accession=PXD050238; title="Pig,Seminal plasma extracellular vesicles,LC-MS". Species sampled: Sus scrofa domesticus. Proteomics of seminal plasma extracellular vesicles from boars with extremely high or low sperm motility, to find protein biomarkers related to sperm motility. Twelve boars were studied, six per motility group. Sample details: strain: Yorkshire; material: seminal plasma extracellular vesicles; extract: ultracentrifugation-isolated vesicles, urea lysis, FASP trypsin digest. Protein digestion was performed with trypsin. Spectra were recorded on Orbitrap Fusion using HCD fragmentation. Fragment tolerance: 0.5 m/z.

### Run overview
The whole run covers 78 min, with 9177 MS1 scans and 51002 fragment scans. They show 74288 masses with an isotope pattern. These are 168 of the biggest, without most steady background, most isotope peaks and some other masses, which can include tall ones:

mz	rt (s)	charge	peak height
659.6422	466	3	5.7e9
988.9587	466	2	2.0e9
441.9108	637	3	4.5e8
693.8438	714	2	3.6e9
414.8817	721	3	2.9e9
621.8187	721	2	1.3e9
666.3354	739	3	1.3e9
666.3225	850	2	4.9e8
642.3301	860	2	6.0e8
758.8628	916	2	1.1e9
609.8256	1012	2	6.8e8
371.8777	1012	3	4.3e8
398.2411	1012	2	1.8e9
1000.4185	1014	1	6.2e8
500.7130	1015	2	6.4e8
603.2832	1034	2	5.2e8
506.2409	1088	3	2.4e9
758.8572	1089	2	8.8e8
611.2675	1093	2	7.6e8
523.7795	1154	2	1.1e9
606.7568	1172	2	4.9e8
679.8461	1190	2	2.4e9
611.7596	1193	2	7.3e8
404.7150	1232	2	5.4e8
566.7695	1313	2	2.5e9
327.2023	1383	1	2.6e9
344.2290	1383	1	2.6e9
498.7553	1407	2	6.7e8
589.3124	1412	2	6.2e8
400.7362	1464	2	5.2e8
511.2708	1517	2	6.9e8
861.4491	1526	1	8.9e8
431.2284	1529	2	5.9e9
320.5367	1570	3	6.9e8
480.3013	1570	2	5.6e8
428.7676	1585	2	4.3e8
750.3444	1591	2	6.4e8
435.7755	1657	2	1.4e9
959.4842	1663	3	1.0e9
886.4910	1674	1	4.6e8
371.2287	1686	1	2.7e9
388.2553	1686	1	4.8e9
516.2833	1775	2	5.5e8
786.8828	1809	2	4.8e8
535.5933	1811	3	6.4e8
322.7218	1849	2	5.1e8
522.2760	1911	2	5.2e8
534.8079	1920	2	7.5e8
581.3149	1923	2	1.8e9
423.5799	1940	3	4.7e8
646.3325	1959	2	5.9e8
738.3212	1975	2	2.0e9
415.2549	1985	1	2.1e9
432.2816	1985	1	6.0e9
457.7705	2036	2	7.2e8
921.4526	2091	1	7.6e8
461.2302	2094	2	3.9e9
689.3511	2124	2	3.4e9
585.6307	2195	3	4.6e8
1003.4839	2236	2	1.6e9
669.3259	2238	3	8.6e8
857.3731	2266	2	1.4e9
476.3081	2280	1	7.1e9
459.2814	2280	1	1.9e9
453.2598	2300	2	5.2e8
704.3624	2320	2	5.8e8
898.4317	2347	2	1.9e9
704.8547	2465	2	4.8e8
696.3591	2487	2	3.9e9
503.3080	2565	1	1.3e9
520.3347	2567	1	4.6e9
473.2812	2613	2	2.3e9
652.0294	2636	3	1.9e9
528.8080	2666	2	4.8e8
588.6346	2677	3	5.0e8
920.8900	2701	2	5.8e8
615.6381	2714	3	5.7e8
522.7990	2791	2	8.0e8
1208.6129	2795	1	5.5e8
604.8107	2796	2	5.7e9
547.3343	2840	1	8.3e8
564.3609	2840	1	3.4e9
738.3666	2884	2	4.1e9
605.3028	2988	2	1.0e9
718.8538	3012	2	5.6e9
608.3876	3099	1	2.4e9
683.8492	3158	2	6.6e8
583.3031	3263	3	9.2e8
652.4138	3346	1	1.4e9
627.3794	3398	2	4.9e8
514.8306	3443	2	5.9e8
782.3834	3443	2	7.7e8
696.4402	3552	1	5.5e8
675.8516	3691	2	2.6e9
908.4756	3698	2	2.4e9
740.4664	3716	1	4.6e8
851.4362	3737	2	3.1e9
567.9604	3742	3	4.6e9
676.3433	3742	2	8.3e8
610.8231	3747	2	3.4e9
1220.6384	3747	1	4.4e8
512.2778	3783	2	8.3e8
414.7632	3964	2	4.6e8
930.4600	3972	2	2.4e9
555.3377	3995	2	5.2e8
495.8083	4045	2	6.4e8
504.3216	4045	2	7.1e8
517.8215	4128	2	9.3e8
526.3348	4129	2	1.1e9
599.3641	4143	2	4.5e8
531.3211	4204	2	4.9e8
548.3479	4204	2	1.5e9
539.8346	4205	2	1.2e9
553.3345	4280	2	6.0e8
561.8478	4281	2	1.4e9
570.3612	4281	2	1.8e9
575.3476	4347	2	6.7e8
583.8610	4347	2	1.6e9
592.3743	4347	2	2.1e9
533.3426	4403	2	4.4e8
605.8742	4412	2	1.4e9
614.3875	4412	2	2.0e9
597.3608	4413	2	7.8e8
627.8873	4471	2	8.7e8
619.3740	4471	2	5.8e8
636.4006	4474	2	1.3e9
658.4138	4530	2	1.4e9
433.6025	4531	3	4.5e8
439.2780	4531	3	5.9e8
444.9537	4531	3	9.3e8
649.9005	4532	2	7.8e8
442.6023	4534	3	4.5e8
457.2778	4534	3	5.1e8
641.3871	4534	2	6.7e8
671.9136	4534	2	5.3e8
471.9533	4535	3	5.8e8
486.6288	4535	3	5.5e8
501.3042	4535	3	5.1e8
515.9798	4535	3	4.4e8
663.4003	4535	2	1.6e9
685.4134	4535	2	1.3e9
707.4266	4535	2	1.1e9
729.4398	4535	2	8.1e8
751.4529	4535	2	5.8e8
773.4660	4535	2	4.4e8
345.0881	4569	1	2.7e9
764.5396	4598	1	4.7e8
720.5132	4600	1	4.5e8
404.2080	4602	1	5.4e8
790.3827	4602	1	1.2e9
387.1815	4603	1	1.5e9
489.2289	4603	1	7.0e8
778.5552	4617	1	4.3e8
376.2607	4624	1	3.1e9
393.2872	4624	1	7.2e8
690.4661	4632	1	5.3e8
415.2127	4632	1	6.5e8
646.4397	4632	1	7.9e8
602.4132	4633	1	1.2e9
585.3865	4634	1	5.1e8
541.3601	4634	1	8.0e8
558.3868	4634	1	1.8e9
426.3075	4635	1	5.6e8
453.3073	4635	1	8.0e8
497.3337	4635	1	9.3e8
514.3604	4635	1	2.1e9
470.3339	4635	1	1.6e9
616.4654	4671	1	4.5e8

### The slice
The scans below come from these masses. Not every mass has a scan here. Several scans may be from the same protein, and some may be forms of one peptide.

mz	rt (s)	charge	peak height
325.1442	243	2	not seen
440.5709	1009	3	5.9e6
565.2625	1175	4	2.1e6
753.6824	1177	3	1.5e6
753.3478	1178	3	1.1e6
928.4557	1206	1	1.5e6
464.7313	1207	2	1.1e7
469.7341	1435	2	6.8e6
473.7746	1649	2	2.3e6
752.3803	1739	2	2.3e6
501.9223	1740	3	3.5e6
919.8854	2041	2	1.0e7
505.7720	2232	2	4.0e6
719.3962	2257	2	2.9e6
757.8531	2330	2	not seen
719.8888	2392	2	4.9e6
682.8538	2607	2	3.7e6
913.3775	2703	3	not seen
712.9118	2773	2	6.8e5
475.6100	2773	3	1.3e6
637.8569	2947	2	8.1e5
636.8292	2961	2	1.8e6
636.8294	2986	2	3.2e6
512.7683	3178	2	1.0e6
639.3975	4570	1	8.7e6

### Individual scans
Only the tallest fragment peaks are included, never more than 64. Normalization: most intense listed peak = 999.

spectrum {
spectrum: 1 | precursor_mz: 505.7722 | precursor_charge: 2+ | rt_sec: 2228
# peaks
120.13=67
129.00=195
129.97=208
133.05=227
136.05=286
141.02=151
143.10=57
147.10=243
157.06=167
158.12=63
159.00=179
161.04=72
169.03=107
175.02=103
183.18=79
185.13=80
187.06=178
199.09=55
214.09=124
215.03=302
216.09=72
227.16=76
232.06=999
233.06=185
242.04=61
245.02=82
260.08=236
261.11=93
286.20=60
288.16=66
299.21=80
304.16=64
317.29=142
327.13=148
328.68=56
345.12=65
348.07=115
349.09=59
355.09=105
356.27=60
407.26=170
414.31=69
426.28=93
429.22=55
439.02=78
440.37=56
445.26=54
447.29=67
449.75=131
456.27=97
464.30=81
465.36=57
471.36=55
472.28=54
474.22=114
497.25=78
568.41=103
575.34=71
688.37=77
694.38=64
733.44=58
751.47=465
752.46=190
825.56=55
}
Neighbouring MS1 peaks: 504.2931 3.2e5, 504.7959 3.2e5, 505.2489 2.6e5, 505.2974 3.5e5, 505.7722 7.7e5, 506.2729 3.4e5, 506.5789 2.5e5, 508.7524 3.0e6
Fragment annotation: y1 +K 147.10, y3 +FL 407.26, y5(2+) +SI 304.16, y6 +S 694.38, y7 +G 751.47, b2 +C[+57.0215]V 260.08, y1-18 129.00, b3-18 299.21, a1 133.05, a2 232.06, F immonium 120.13, y7 M+1 752.46
Rank 1: C[+57.0215]VGSSIFLK (confidence 99%)
Source protein: Cholesterol transporter ABCA5 (ABCA5, A0A8D1GU20)

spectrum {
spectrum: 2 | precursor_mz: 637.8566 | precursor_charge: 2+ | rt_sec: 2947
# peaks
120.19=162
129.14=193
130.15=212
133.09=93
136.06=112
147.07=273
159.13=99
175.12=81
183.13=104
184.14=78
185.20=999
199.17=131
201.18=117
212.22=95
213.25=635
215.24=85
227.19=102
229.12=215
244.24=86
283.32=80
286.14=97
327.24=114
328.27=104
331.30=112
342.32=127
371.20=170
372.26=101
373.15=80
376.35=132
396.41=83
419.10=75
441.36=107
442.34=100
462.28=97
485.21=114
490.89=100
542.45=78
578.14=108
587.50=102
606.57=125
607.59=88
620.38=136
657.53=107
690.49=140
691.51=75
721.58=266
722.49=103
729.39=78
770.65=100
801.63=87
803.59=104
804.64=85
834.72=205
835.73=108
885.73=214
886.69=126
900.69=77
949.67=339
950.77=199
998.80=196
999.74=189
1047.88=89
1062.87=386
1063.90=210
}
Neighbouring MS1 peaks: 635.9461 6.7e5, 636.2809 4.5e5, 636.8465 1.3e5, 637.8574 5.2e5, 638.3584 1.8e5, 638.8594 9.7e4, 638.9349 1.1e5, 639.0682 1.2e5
Fragment annotation: y3 +AIK 331.30, y5 +M[+15.9949]Q 606.57, y6 +D 721.58, y7 +L 834.72, y8 +D 949.67, y9 +L 1062.87, b2 +VL 213.25, b4 +LD 441.36, a2 185.20, y6 M+1 722.49, y7 M+1 835.73, y8 M+1 950.77, y9 M+1 1063.90
Rank 1: VLLDLDM[+15.9949]QAIK (confidence 99%)
Source protein: Cholesterol transporter ABCA5 (ABCA5, A0A8D1GU20)

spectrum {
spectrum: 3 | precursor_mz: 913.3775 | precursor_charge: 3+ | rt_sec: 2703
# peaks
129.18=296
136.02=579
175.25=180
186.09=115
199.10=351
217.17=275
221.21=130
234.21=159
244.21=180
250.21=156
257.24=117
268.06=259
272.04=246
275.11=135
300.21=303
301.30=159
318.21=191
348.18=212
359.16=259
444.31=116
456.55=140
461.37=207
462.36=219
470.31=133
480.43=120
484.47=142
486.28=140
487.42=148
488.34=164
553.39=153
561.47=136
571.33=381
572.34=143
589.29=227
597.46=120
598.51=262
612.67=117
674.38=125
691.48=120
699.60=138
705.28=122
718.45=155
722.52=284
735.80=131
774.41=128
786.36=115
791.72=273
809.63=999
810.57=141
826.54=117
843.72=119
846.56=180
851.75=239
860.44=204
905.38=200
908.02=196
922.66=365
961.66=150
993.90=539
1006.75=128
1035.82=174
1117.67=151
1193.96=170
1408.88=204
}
Fragment annotation: y2 +SK 234.21, y4 +LN 461.37, y5 +H 598.51, y6 +T 699.60, y7 +F 846.56, y8 +C[+57.0215] 1006.75, y9(2+) +D 561.47, y12 +GTE 1408.88, y12(2+) 705.28, y13(2+) +Y 786.36, y14(2+) +N 843.72, y18(2+) 993.90, y20(2+) +TF 1117.67, b15(2+) 809.63, y1-18 129.18, y2-17 217.17, y4-17 444.31, b3-17 359.16, b4-17 488.34, b5-17 589.29, y3 or a3 348.18, Y immonium 136.02
Rank 1: QC[+57.0215]SETFGDGANYGTEDC[+57.0215]FTHLNSK (confidence 99%)
Source protein: Disintegrin and metalloproteinase domain-containing protein 2 (ADAM2, A0A8D1KBK0)

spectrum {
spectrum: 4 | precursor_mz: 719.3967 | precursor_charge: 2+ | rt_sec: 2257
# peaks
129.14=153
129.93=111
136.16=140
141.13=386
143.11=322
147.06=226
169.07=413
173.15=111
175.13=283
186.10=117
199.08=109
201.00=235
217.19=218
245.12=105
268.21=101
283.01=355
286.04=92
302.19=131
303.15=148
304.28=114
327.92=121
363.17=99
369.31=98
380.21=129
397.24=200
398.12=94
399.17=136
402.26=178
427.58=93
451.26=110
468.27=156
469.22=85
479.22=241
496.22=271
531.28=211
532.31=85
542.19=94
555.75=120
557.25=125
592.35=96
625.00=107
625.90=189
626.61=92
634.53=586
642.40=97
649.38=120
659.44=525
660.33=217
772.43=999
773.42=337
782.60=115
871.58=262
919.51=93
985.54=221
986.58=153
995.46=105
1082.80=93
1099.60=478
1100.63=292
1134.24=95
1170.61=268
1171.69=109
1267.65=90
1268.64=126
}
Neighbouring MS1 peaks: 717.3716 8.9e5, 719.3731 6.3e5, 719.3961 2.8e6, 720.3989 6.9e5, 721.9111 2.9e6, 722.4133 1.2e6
Fragment annotation: y1 +R 175.13, y2 +Q 303.15, y3 +V 402.26, y4 +E 531.28, y5 +Q 659.44, y6 +I 772.43, y7 +V 871.58, y8 +N 985.54, y9 +N 1099.60, y10 +A 1170.61, y11 +P 1267.65, y11(2+) 634.53, b3 +GIP 268.21, b7-17 649.38, a2 143.11, y4 M+1 532.31, y5 M+1 660.33, y6 M+1 773.42, y8 M+1 986.58, y9 M+1 1100.63, y10 M+1 1171.69
Rank 1: GIPANNVIQEVQR (confidence 99%)
Source protein: Cholesterol transporter ABCA5 (ABCA5, A0A8D1GU20)

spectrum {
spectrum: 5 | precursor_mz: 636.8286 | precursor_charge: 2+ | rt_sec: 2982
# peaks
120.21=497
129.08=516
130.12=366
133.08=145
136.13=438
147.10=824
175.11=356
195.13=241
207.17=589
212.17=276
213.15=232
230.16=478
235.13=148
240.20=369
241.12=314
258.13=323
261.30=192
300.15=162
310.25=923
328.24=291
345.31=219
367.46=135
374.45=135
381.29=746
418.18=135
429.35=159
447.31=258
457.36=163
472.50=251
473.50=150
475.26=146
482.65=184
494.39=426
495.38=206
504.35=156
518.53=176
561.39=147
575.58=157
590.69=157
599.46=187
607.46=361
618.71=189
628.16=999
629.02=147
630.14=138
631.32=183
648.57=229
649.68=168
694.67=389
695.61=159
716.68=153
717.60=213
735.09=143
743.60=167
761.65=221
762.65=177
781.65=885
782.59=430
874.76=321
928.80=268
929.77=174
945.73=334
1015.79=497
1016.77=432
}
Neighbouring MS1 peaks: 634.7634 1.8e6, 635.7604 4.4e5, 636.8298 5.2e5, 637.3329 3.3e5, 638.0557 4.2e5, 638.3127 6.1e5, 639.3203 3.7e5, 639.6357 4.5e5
Fragment annotation: y1 +K 147.10, y2 +Y 310.25, y3 +A 381.29, y4 +L 494.39, y5 +I 607.46, y6 +S 694.67, y7 +S 781.65, y8 +F 928.80, y9 +S 1015.79, b2 +QE 258.13, b3 +S 345.31, y1-18 129.08, b2-18 240.20, b3-17 328.24, b4-17 475.26, b5-18 561.39, a2 230.16, precursor-18(2+) 628.16, F immonium 120.21, Y immonium 136.13, y6 M+1 695.61, y7 M+1 782.59, y8 M+1 929.77
Rank 1: QESFSSILAYK (confidence 99%)
Source protein: Cholesterol transporter ABCA5 (ABCA5, A0A8D1GU20)

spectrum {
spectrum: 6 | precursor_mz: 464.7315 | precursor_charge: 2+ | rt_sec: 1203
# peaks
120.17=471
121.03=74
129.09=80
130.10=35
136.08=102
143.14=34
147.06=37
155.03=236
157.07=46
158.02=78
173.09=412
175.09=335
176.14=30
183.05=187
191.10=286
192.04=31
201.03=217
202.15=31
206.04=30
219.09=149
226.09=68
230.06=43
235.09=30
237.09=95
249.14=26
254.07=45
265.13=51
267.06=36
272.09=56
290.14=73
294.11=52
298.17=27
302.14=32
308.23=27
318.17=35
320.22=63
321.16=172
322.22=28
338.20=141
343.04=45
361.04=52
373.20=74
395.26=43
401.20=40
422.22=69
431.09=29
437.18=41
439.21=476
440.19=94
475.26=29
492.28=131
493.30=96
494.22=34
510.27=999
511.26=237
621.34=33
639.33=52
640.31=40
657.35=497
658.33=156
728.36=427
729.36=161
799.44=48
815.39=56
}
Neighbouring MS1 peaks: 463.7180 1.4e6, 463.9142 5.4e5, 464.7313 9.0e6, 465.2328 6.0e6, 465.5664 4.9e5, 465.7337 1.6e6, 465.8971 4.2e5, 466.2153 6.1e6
Fragment annotation: y1 +R 175.09, y2 +Y 338.20, y3 +T 439.21, y4 +A 510.27, y5 +F 657.35, y6 +A 728.36, y7 +A 799.44, b2 +EA 201.03, b3 +A 272.09, y1-18 157.07, y2-17 321.16, y3-17 422.22, y4-18 492.28, y5-18 639.33, b2-18 183.05, b3-18 254.07, b4-18 401.20, a2 173.09, F immonium 120.17, Y immonium 136.08, y3 M+1 440.19, y4 M+1 511.26, y5 M+1 658.33, y6 M+1 729.36
Rank 1: EAAFATYR (confidence 99%)
Source protein: Protein unc-93 homolog A (UNC93A, A0A8D1SU72)

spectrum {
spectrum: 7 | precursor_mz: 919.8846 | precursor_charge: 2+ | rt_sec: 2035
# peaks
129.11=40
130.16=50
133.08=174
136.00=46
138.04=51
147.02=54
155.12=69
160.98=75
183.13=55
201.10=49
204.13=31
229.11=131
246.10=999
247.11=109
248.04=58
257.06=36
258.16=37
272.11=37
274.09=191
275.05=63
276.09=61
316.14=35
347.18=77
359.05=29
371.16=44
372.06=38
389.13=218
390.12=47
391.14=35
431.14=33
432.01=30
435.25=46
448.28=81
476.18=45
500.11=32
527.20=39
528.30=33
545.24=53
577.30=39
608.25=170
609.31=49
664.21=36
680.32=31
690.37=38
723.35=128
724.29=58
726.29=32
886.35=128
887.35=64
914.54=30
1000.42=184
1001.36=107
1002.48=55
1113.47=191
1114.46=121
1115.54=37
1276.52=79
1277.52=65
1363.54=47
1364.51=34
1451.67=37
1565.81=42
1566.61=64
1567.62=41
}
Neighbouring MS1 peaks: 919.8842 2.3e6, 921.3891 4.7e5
Fragment annotation: y1 +K 147.02, y3 +AE 347.18, y4 +T 448.28, y5 +C[+57.0215] 608.25, y6 +D 723.35, y7 +Y 886.35, y8 +N 1000.42, y9 +L 1113.47, y10 +Y 1276.52, b2 +C[+57.0215]I 274.09, b3 +D 389.13, b4 +S 476.18, b6 +SY 726.29, y1-18 129.11, y1-17 130.16, y2-18 258.16, y4-17 431.14, b2-17 257.06, b3-18 371.16, b5-18 545.24, a1 133.08, a2 246.10, Y immonium 136.00, b3 M+1 390.12, y5 M+1 609.31, y6 M+1 724.29, y7 M+1 887.35, y8 M+1 1001.36, y9 M+1 1114.46, y10 M+1 1277.52
Rank 1: C[+57.0215]IDSSYLNYDC[+57.0215]TAEK (confidence 99%)
Source protein: Disintegrin and metalloproteinase domain-containing protein 2 (ADAM2, A0A8D1KBK0)

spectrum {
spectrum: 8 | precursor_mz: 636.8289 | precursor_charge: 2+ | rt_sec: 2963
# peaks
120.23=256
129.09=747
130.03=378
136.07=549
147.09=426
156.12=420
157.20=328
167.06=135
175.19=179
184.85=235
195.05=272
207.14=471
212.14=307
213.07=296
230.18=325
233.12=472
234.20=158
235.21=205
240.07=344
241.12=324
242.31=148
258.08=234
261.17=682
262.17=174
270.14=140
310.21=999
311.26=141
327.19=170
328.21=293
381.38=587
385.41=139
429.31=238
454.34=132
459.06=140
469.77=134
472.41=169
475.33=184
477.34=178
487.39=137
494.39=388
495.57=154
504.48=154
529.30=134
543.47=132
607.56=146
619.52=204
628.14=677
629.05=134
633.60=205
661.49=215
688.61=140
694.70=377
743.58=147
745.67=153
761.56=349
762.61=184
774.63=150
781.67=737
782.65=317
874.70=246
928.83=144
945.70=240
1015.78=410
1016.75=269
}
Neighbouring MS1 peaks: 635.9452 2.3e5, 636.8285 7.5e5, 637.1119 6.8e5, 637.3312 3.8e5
Same precursor as scan 5 and at about the same time. Recurring here: that scan's y2, y3, y4, y5, y6, y7, y8 and y9.
Fragment annotation: y1 +K 147.09, y2 +Y 310.21, y3 +A 381.38, y4 +L 494.39, y5 +I 607.56, y6 +S 694.70, y7 +S 781.67, y8 +F 928.83, y9 +S 1015.78, b2 +QE 258.08, y4-17 477.34, b3-18 327.19, b3-17 328.21, b4-17 475.33, b7-18 761.56, b8-18 874.70, b9-18 945.70, a2 230.18, precursor-18(2+) 628.14, F immonium 120.23, Y immonium 136.07, y4 M+1 495.57, b7-18 M+1 762.61, y7 M+1 782.65, y9 M+1 1016.75
Rank 1: QESFSSILAYK (confidence 99%)
Source protein: Cholesterol transporter ABCA5 (ABCA5, A0A8D1GU20)

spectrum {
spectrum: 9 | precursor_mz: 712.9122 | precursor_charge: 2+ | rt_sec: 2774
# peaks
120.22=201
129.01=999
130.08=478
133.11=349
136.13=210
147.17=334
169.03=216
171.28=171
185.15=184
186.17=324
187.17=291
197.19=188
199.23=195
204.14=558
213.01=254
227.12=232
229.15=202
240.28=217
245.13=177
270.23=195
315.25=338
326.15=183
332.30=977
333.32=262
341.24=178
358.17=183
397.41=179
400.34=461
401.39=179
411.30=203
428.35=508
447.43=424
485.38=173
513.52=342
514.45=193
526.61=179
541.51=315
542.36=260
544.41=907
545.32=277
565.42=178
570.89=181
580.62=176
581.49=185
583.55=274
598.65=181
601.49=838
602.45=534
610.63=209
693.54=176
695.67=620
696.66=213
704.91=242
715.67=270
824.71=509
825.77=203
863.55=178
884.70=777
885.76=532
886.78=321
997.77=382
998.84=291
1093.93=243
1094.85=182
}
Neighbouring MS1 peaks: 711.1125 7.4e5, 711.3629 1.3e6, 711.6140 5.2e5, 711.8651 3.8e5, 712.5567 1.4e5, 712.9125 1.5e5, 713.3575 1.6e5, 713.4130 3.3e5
Fragment annotation: y1 +K 147.17, y2 +G 204.14, y4 +GA 332.30, y5 +N[+0.9840] 447.43, y6 +P 544.41, y7 +G 601.49, y8(2+) +L 358.17, y10 +GL 884.70, y11 +L 997.77, b2 +KG 186.17, b3 +E 315.25, b4 +I 428.35, b5 +L 541.51, b6 +G 598.65, b8 +LL 824.71, b4-17 411.30, b6-18 580.62, b6-17 581.49, b7-18 693.54, b9-18 863.55, a4 400.34, y6 M+1 545.32, b8 M+1 825.77, y10 M+1 885.76, y11 M+1 998.84
Rank 1: KGEILGLLGPN[+0.9840]GAGK (confidence 95%)
Source protein: Cholesterol transporter ABCA5 (ABCA5, A0A8D1GU20)

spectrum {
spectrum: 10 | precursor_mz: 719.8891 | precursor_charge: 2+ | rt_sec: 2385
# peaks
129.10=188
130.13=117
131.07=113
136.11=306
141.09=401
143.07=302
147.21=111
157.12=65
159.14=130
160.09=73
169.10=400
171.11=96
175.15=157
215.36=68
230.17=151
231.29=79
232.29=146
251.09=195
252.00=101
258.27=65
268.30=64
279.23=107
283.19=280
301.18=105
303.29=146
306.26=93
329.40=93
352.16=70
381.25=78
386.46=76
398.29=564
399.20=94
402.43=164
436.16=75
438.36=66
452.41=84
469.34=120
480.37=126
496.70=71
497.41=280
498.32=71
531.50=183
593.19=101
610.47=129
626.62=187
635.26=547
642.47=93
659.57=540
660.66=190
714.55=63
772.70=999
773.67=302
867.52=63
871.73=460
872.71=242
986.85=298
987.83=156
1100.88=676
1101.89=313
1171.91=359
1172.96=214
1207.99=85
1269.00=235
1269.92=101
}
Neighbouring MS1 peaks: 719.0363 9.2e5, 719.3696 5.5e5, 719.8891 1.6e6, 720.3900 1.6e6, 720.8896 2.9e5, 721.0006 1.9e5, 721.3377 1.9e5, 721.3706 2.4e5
Compared with scan 4, this peptide measures about 0.98 Da heavier. Shared peaks include that scan's b3, y1, y2, y3, y4, y5, y6 and y7.
Fragment annotation: y1 +R 175.15, y2 +Q 303.29, y3 +V 402.43, y4 +E 531.50, y5 +Q 659.57, y6 +I 772.70, y7 +V 871.73, y8 +N[+0.9840] 986.85, y9 +N 1100.88, y10 +A 1171.91, y11 +P 1269.00, y11(2+) 635.26, b2 +GI 171.11, b3 +P 268.30, y5-17 642.47, y5 M+1 660.66, y6 M+1 773.67, y7 M+1 872.71, y8 M+1 987.83, y9 M+1 1101.89, y10 M+1 1172.96, y11 M+1 1269.92
Rank 1: GIPANN[+0.9840]VIQEVQR (confidence 80%); alternatively GIPAN[+0.9840]NVIQEVQR (confidence 10%)
The doubt is over which residue is modified.
Source protein: Cholesterol transporter ABCA5 (ABCA5, A0A8D1GU20)

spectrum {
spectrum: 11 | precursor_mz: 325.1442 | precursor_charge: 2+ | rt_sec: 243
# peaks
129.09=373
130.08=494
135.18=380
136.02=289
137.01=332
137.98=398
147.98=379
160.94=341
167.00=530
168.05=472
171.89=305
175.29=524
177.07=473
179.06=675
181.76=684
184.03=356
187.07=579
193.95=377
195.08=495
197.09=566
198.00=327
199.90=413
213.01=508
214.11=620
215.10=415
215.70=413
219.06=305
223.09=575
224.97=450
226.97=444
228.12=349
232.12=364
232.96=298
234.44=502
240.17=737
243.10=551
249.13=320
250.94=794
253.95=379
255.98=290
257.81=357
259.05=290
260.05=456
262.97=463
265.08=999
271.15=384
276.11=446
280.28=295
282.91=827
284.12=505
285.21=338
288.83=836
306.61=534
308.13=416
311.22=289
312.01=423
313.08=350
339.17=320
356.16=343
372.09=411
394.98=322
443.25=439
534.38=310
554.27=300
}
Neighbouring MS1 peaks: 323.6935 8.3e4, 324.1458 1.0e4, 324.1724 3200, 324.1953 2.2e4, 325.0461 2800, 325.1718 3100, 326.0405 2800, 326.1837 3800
Fragment annotation: none
Rank 1: not identified

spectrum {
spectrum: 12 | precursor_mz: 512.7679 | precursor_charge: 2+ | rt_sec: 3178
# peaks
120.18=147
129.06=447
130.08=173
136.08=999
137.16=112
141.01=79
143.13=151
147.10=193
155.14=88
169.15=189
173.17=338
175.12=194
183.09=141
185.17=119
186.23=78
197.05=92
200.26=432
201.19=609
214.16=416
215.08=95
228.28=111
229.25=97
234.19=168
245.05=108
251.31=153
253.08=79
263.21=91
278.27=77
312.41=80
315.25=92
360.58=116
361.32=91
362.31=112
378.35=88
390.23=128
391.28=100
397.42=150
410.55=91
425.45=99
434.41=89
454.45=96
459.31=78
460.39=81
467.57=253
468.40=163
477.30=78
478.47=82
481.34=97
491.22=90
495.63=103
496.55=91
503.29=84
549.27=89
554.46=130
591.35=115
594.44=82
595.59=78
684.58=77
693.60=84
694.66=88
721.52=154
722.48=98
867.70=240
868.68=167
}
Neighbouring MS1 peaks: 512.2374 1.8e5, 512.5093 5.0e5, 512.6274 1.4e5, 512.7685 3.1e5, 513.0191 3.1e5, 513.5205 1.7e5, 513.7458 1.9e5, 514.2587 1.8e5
Fragment annotation: none
Rank 1: no peptide assigned

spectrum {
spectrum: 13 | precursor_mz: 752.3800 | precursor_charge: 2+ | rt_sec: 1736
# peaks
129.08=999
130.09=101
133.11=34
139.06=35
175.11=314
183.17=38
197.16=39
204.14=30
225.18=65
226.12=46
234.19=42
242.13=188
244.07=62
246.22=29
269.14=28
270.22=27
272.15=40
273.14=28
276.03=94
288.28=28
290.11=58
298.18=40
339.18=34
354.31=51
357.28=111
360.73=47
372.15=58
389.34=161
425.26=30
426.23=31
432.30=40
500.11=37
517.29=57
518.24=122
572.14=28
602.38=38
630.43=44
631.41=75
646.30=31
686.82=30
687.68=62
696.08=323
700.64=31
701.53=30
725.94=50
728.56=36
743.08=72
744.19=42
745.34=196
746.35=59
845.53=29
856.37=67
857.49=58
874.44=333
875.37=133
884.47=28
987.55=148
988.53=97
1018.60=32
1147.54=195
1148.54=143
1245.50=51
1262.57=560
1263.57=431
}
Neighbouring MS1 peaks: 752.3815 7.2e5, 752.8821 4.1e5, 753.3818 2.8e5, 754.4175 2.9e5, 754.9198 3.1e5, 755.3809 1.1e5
Fragment annotation: y1 +R 175.11, y2 +D 290.11, y3 +V 389.34, y4 +E 518.24, y5 +L 631.41, y6 +N 745.34, y7 +E 874.44, y8 +I 987.55, y9 +C[+57.0215] 1147.54, y10 +D 1262.57, y11(2+) +K 696.08, b2 +LK 242.13, b3 +D 357.28, b4 +C[+57.0215] 517.29, b5 +I 630.43, y2-18 272.15, y3-17 372.15, y10-17 1245.50, b2-17 225.18, b3-18 339.18, a5 602.38, y6 M+1 746.35, y7 M+1 875.37, y8 M+1 988.53, y9 M+1 1148.54, y10 M+1 1263.57
Rank 1: LKDC[+57.0215]IENLEVDR (confidence 99%)
Source protein: Cholesterol transporter ABCA5 (ABCA5, A0A8D1GU20)

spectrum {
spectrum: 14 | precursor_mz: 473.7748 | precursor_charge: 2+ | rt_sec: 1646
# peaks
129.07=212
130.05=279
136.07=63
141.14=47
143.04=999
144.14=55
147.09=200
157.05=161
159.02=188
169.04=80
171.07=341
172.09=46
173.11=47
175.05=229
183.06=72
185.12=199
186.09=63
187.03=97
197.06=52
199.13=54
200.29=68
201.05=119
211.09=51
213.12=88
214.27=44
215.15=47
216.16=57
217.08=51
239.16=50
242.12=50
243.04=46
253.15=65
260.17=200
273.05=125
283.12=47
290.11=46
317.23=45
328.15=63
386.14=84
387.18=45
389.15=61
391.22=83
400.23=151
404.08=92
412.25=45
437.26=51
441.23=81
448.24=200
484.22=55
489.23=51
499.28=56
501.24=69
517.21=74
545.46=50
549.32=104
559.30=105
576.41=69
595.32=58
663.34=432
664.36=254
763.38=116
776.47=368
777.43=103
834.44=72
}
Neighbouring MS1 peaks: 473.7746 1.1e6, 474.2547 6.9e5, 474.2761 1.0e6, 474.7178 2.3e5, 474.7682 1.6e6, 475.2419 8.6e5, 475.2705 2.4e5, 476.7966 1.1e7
Fragment annotation: y1 +K 147.09, y2 +L 260.17, y3 +M 391.22, y4 +G 448.24, y5 +Q 576.41, y6 +S 663.34, y7 +I 776.47, b2 +AV 171.07, b5 +ISQ 499.28, y1-18 129.07, y1-17 130.05, y2-18 242.12, y5-17 559.30, a2 143.04, y7 M+1 777.43
Rank 1: AVISQGMLK (confidence 99%)
Source protein: Cholesterol transporter ABCA5 (ABCA5, A0A8D1GU20)

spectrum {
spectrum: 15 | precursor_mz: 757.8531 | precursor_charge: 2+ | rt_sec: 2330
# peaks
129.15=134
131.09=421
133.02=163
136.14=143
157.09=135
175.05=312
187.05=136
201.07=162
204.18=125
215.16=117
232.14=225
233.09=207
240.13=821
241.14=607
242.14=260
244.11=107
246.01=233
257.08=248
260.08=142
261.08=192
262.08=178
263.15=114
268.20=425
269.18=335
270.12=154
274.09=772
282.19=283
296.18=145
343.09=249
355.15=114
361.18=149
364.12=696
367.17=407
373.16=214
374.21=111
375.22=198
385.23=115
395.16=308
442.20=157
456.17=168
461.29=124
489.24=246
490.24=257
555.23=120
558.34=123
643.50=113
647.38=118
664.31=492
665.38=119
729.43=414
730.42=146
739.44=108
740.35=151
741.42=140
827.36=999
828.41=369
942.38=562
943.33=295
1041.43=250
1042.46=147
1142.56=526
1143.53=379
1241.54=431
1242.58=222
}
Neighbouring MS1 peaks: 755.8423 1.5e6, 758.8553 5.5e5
Fragment annotation: y1 +R 175.05, y5 664.31, y6 +Y 827.36, y7 +D 942.38, y8 +V 1041.43, y9 +T 1142.56, y10 +V 1241.54, b2 +IC[+57.0215] 274.09, b3 +V 373.16, y1-18 157.09, b3-18 355.15, b4-18 456.17, b5-18 555.23, a2 246.01, Y immonium 136.14, y5 M+1 665.38, y6 M+1 828.41, y7 M+1 943.33, y8 M+1 1042.46, y9 M+1 1143.53, y10 M+1 1242.58
Rank 1: IC[+57.0215]VTVDYPYNDR (confidence 99%)
Source protein: Disintegrin and metalloproteinase domain-containing protein 2 (ADAM2, A0A8D1KBK0)

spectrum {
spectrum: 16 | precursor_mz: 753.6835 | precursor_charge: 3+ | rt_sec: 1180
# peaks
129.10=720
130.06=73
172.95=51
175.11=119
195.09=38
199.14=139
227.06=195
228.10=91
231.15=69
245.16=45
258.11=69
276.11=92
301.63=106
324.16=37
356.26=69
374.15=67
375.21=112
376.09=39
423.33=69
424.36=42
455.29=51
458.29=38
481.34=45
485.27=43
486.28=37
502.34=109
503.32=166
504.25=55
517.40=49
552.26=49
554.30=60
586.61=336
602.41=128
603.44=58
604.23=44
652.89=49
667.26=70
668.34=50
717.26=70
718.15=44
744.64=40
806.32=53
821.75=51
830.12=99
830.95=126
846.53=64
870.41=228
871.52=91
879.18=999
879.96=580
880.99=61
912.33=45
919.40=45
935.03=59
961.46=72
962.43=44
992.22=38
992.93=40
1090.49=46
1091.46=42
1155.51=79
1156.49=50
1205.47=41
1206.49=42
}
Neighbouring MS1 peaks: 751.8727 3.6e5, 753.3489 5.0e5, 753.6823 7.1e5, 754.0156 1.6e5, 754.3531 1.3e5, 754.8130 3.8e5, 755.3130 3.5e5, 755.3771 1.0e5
Fragment annotation: y1 +R 175.11, y3 +AE 375.21, y4 +K 503.32, y5 +V 602.41, y5(2+) 301.63, y7 +ED 846.53, y8 +D 961.46, y8(2+) 481.34, y9 +E 1090.49, y10 +D 1205.47, y14(2+) 830.12, y15(2+) +P 879.18, y15(3+) 586.61, b2 +KF 276.11, b4 +PE 502.34, b2-18 258.11, b3-17 356.26, y3 M+1 376.09, y4 M+1 504.25, y8 M+1 962.43
Rank 1: KFPEPPNNEDEDEDVKAER via the M+1 peak (confidence 98%)
Source protein: Cholesterol transporter ABCA5 (ABCA5, A0A8D1GU20)

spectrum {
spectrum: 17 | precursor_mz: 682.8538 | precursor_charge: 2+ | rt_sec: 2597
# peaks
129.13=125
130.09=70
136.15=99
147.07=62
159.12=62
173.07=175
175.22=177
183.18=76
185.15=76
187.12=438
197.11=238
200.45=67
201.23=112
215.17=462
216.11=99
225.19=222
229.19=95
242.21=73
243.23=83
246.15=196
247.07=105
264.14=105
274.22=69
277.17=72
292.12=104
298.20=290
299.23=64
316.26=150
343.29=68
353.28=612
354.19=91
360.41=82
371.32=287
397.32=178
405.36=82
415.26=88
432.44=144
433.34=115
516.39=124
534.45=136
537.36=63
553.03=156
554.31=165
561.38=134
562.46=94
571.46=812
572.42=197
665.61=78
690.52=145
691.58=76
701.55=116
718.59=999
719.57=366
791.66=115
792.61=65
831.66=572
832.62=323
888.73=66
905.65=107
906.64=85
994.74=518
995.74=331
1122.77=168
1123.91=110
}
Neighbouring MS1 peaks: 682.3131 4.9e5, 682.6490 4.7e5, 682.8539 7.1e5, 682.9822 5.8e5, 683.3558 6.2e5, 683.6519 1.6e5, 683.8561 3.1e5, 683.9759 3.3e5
Fragment annotation: y1 +R 175.22, y3 +AN 360.41, y5 +PN 571.46, y6 +F 718.59, y7 +I 831.66, y8 +Y 994.74, y9 +Q 1122.77, b2 +EI 243.23, b3 +Q 371.32, b4 +Y 534.45, y6-17 701.55, b3-18 353.28, b4-18 516.39, a2 215.17, Y immonium 136.15, b3-18 M+1 354.19, y5 M+1 572.42, y6 M+1 719.57, y7 M+1 832.62, y8 M+1 995.74, y9 M+1 1123.91
Rank 1: EIQYIFPNANR (confidence 98%)
Source protein: Cholesterol transporter ABCA5 (ABCA5, A0A8D1GU20)

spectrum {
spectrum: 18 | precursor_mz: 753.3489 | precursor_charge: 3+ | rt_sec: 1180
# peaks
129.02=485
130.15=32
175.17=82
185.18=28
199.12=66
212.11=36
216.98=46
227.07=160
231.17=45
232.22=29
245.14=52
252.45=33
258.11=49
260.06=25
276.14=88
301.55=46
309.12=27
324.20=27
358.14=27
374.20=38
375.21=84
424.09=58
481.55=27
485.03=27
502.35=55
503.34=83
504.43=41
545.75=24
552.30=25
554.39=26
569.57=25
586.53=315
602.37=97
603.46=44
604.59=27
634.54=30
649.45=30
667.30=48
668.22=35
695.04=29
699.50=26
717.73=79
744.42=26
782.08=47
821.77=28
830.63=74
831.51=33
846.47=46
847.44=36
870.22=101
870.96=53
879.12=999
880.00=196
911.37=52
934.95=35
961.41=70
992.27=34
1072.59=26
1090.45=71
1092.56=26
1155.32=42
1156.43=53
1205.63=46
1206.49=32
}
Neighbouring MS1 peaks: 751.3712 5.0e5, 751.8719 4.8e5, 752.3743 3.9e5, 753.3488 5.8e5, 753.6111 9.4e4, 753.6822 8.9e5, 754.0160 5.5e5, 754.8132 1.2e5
Fragment annotation: y1 +R 175.17, y3 +AE 375.21, y4 +K 503.34, y5 +V 602.37, y7 +ED 846.47, y8 +D 961.41, y9 +E 1090.45, y9(2+) 545.75, y10 +D 1205.63, y13(2+) +NNE 782.08, y15(2+) +PP 879.12, y15(3+) 586.53, b2 +KF 276.14, b4 +PE 502.35, b11(2+) 649.45, y10 M+1 1206.49
Rank 1: KFPEPPNNEDEDEDVKAER (confidence 99%)
Source protein: Cholesterol transporter ABCA5 (ABCA5, A0A8D1GU20)

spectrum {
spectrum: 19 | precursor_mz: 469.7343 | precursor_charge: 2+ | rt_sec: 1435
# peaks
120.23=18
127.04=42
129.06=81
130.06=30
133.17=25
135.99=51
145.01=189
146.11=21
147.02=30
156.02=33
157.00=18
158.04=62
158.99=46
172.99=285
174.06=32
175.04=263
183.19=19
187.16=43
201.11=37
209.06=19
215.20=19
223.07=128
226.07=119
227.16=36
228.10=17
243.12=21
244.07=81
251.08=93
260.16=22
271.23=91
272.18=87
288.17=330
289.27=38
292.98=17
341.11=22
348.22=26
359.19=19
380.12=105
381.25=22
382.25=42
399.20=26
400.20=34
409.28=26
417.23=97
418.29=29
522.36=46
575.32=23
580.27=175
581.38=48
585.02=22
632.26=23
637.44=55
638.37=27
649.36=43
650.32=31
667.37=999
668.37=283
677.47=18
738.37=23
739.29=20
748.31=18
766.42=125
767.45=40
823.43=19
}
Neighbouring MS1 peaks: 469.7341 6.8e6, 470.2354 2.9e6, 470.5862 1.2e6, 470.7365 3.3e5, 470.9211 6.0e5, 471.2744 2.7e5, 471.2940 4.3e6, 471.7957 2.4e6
Fragment annotation: y1 +R 175.04, y2 +L 288.17, y3 +E 417.23, y4 +Y 580.27, y5 +S 667.37, y6 +V 766.42, b2 +DG 172.99, b4 +VS 359.19, b5 +Y 522.36, y1-17 158.04, y2-17 271.23, y3-18 399.20, y3-17 400.20, y5-18 649.36, b4-18 341.11, a2 145.01, a3 244.07, Y immonium 135.99, y3 M+1 418.29, y4 M+1 581.38, y5 M+1 668.37, y6 M+1 767.45
Rank 1: DGVSYELR (confidence 99%)
Source protein: Cholesterol transporter ABCA5 (ABCA5, A0A8D1GU20)

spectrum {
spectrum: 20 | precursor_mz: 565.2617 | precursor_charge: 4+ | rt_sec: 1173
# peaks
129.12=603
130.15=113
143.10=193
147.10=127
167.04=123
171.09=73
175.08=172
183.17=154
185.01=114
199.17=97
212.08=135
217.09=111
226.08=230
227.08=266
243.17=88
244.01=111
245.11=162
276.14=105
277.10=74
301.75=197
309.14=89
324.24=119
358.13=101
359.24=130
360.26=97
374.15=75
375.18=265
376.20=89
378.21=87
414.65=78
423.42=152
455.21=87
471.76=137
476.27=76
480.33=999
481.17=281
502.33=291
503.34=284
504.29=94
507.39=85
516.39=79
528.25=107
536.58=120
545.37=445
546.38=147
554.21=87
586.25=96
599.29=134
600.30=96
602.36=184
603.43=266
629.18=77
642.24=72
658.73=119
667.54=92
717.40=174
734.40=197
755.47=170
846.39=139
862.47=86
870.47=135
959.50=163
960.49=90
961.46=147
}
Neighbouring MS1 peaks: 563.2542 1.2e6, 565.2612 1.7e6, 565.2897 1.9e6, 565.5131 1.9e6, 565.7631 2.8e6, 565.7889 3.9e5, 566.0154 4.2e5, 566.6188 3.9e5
Same neutral mass as scan 18, in a different charge state and at about the same time. The peaks in common include scan 18's b4, y1, y3, y4, y5, y7, y8 and y9(2+).
Fragment annotation: y1 +R 175.08, y3 +AE 375.18, y4 +K 503.34, y5 +V 602.36, y5(2+) 301.75, y6 +D 717.40, y6(2+) 359.24, y7 +E 846.39, y8 +D 961.46, y9(2+) +E 545.37, y10(2+) +D 603.43, b2 +KF 276.14, b4 +PE 502.33, b5 +P 599.29, y3-17 358.13, y3 M+1 376.20, y4 M+1 504.29
Rank 1: KFPEPPNNEDEDEDVKAER (confidence 99%)
Source protein: Cholesterol transporter ABCA5 (ABCA5, A0A8D1GU20)

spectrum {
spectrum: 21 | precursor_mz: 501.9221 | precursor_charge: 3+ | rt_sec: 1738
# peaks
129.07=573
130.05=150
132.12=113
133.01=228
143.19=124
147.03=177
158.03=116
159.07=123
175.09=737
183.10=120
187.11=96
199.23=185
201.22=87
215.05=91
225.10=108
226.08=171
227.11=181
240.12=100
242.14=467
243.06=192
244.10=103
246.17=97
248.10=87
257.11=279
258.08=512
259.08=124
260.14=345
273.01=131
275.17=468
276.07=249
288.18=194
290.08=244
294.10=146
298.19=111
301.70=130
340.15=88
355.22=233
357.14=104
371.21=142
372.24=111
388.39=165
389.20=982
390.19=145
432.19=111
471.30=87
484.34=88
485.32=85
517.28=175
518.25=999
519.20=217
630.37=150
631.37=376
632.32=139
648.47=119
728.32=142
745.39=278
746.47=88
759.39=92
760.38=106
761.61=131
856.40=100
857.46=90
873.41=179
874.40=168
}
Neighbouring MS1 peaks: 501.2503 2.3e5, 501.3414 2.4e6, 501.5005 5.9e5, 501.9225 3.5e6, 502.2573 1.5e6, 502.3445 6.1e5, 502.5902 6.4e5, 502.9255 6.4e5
The same neutral mass as scan 13, at another charge and at about the same time. Shared peaks include that scan's b4, b5, y1, y2, y3, y4, y5 and y6.
Fragment annotation: y1 +R 175.09, y2 +D 290.08, y3 +V 389.20, y4 +E 518.25, y5 +L 631.37, y6 +N 745.39, b2 +LK 242.14, b3 +D 357.14, b4 +C[+57.0215] 517.28, b5 +I 630.37, b6 +E 759.39, b7 +N 873.41, b3-17 340.15, y3-18 or b6-18(2+) 371.21, y3 M+1 390.19, y4 M+1 519.20, y5 M+1 632.32, y6 M+1 746.47
Rank 1: LKDC[+57.0215]IENLEVDR (confidence 99%)
Source protein: Cholesterol transporter ABCA5 (ABCA5, A0A8D1GU20)

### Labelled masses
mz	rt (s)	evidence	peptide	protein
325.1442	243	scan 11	unknown	-
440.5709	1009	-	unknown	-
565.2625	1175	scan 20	KFPEPPNNEDEDEDVKAER	ABCA5
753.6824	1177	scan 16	KFPEPPNNEDEDEDVKAER via the M+1 peak	ABCA5
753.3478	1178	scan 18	KFPEPPNNEDEDEDVKAER	ABCA5
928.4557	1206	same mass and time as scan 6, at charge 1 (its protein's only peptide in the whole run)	EAAFATYR	UNC93A (rests on one peptide)
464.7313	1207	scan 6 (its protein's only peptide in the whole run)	EAAFATYR	UNC93A (rests on one peptide)
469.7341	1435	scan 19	DGVSYELR	ABCA5
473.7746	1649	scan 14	AVISQGMLK	ABCA5
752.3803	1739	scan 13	LKDC[+57.0215]IENLEVDR	ABCA5
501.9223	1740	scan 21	LKDC[+57.0215]IENLEVDR	ABCA5
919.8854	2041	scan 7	C[+57.0215]IDSSYLNYDC[+57.0215]TAEK	ADAM2
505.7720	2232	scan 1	C[+57.0215]VGSSIFLK	ABCA5
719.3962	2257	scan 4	GIPANNVIQEVQR	ABCA5
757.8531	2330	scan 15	IC[+57.0215]VTVDYPYNDR	ADAM2
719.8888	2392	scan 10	GIPANN[+0.9840]VIQEVQR (site uncertain)	ABCA5
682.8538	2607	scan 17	EIQYIFPNANR	ABCA5
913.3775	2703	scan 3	QC[+57.0215]SETFGDGANYGTEDC[+57.0215]FTHLNSK	ADAM2
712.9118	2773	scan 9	KGEILGLLGPN[+0.9840]GAGK	ABCA5
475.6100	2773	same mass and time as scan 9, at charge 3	KGEILGLLGPN[+0.9840]GAGK	ABCA5
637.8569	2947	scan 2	VLLDLDM[+15.9949]QAIK	ABCA5
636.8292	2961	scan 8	QESFSSILAYK	ABCA5
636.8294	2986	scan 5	QESFSSILAYK	ABCA5
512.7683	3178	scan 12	unknown	-
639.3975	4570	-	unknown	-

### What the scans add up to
- Scans 1, 2, 4, 5, 8, 9, 10, 13, 14, 16, 17, 18, 19, 20 and 21: 10 peptides of Cholesterol transporter ABCA5 (ABCA5, A0A8D1GU20). These scans cover residues 133-140, 585-608, 684-701, 1254-1272, 1325-1339, 1534-1545 and 1549-1570 of its 1642 residues.
- Scans 3, 7 and 15: 3 peptides of Disintegrin and metalloproteinase domain-containing protein 2 (ADAM2, A0A8D1KBK0). These scans cover residues 494-517, 570-581 and 605-619 of its 735 residues.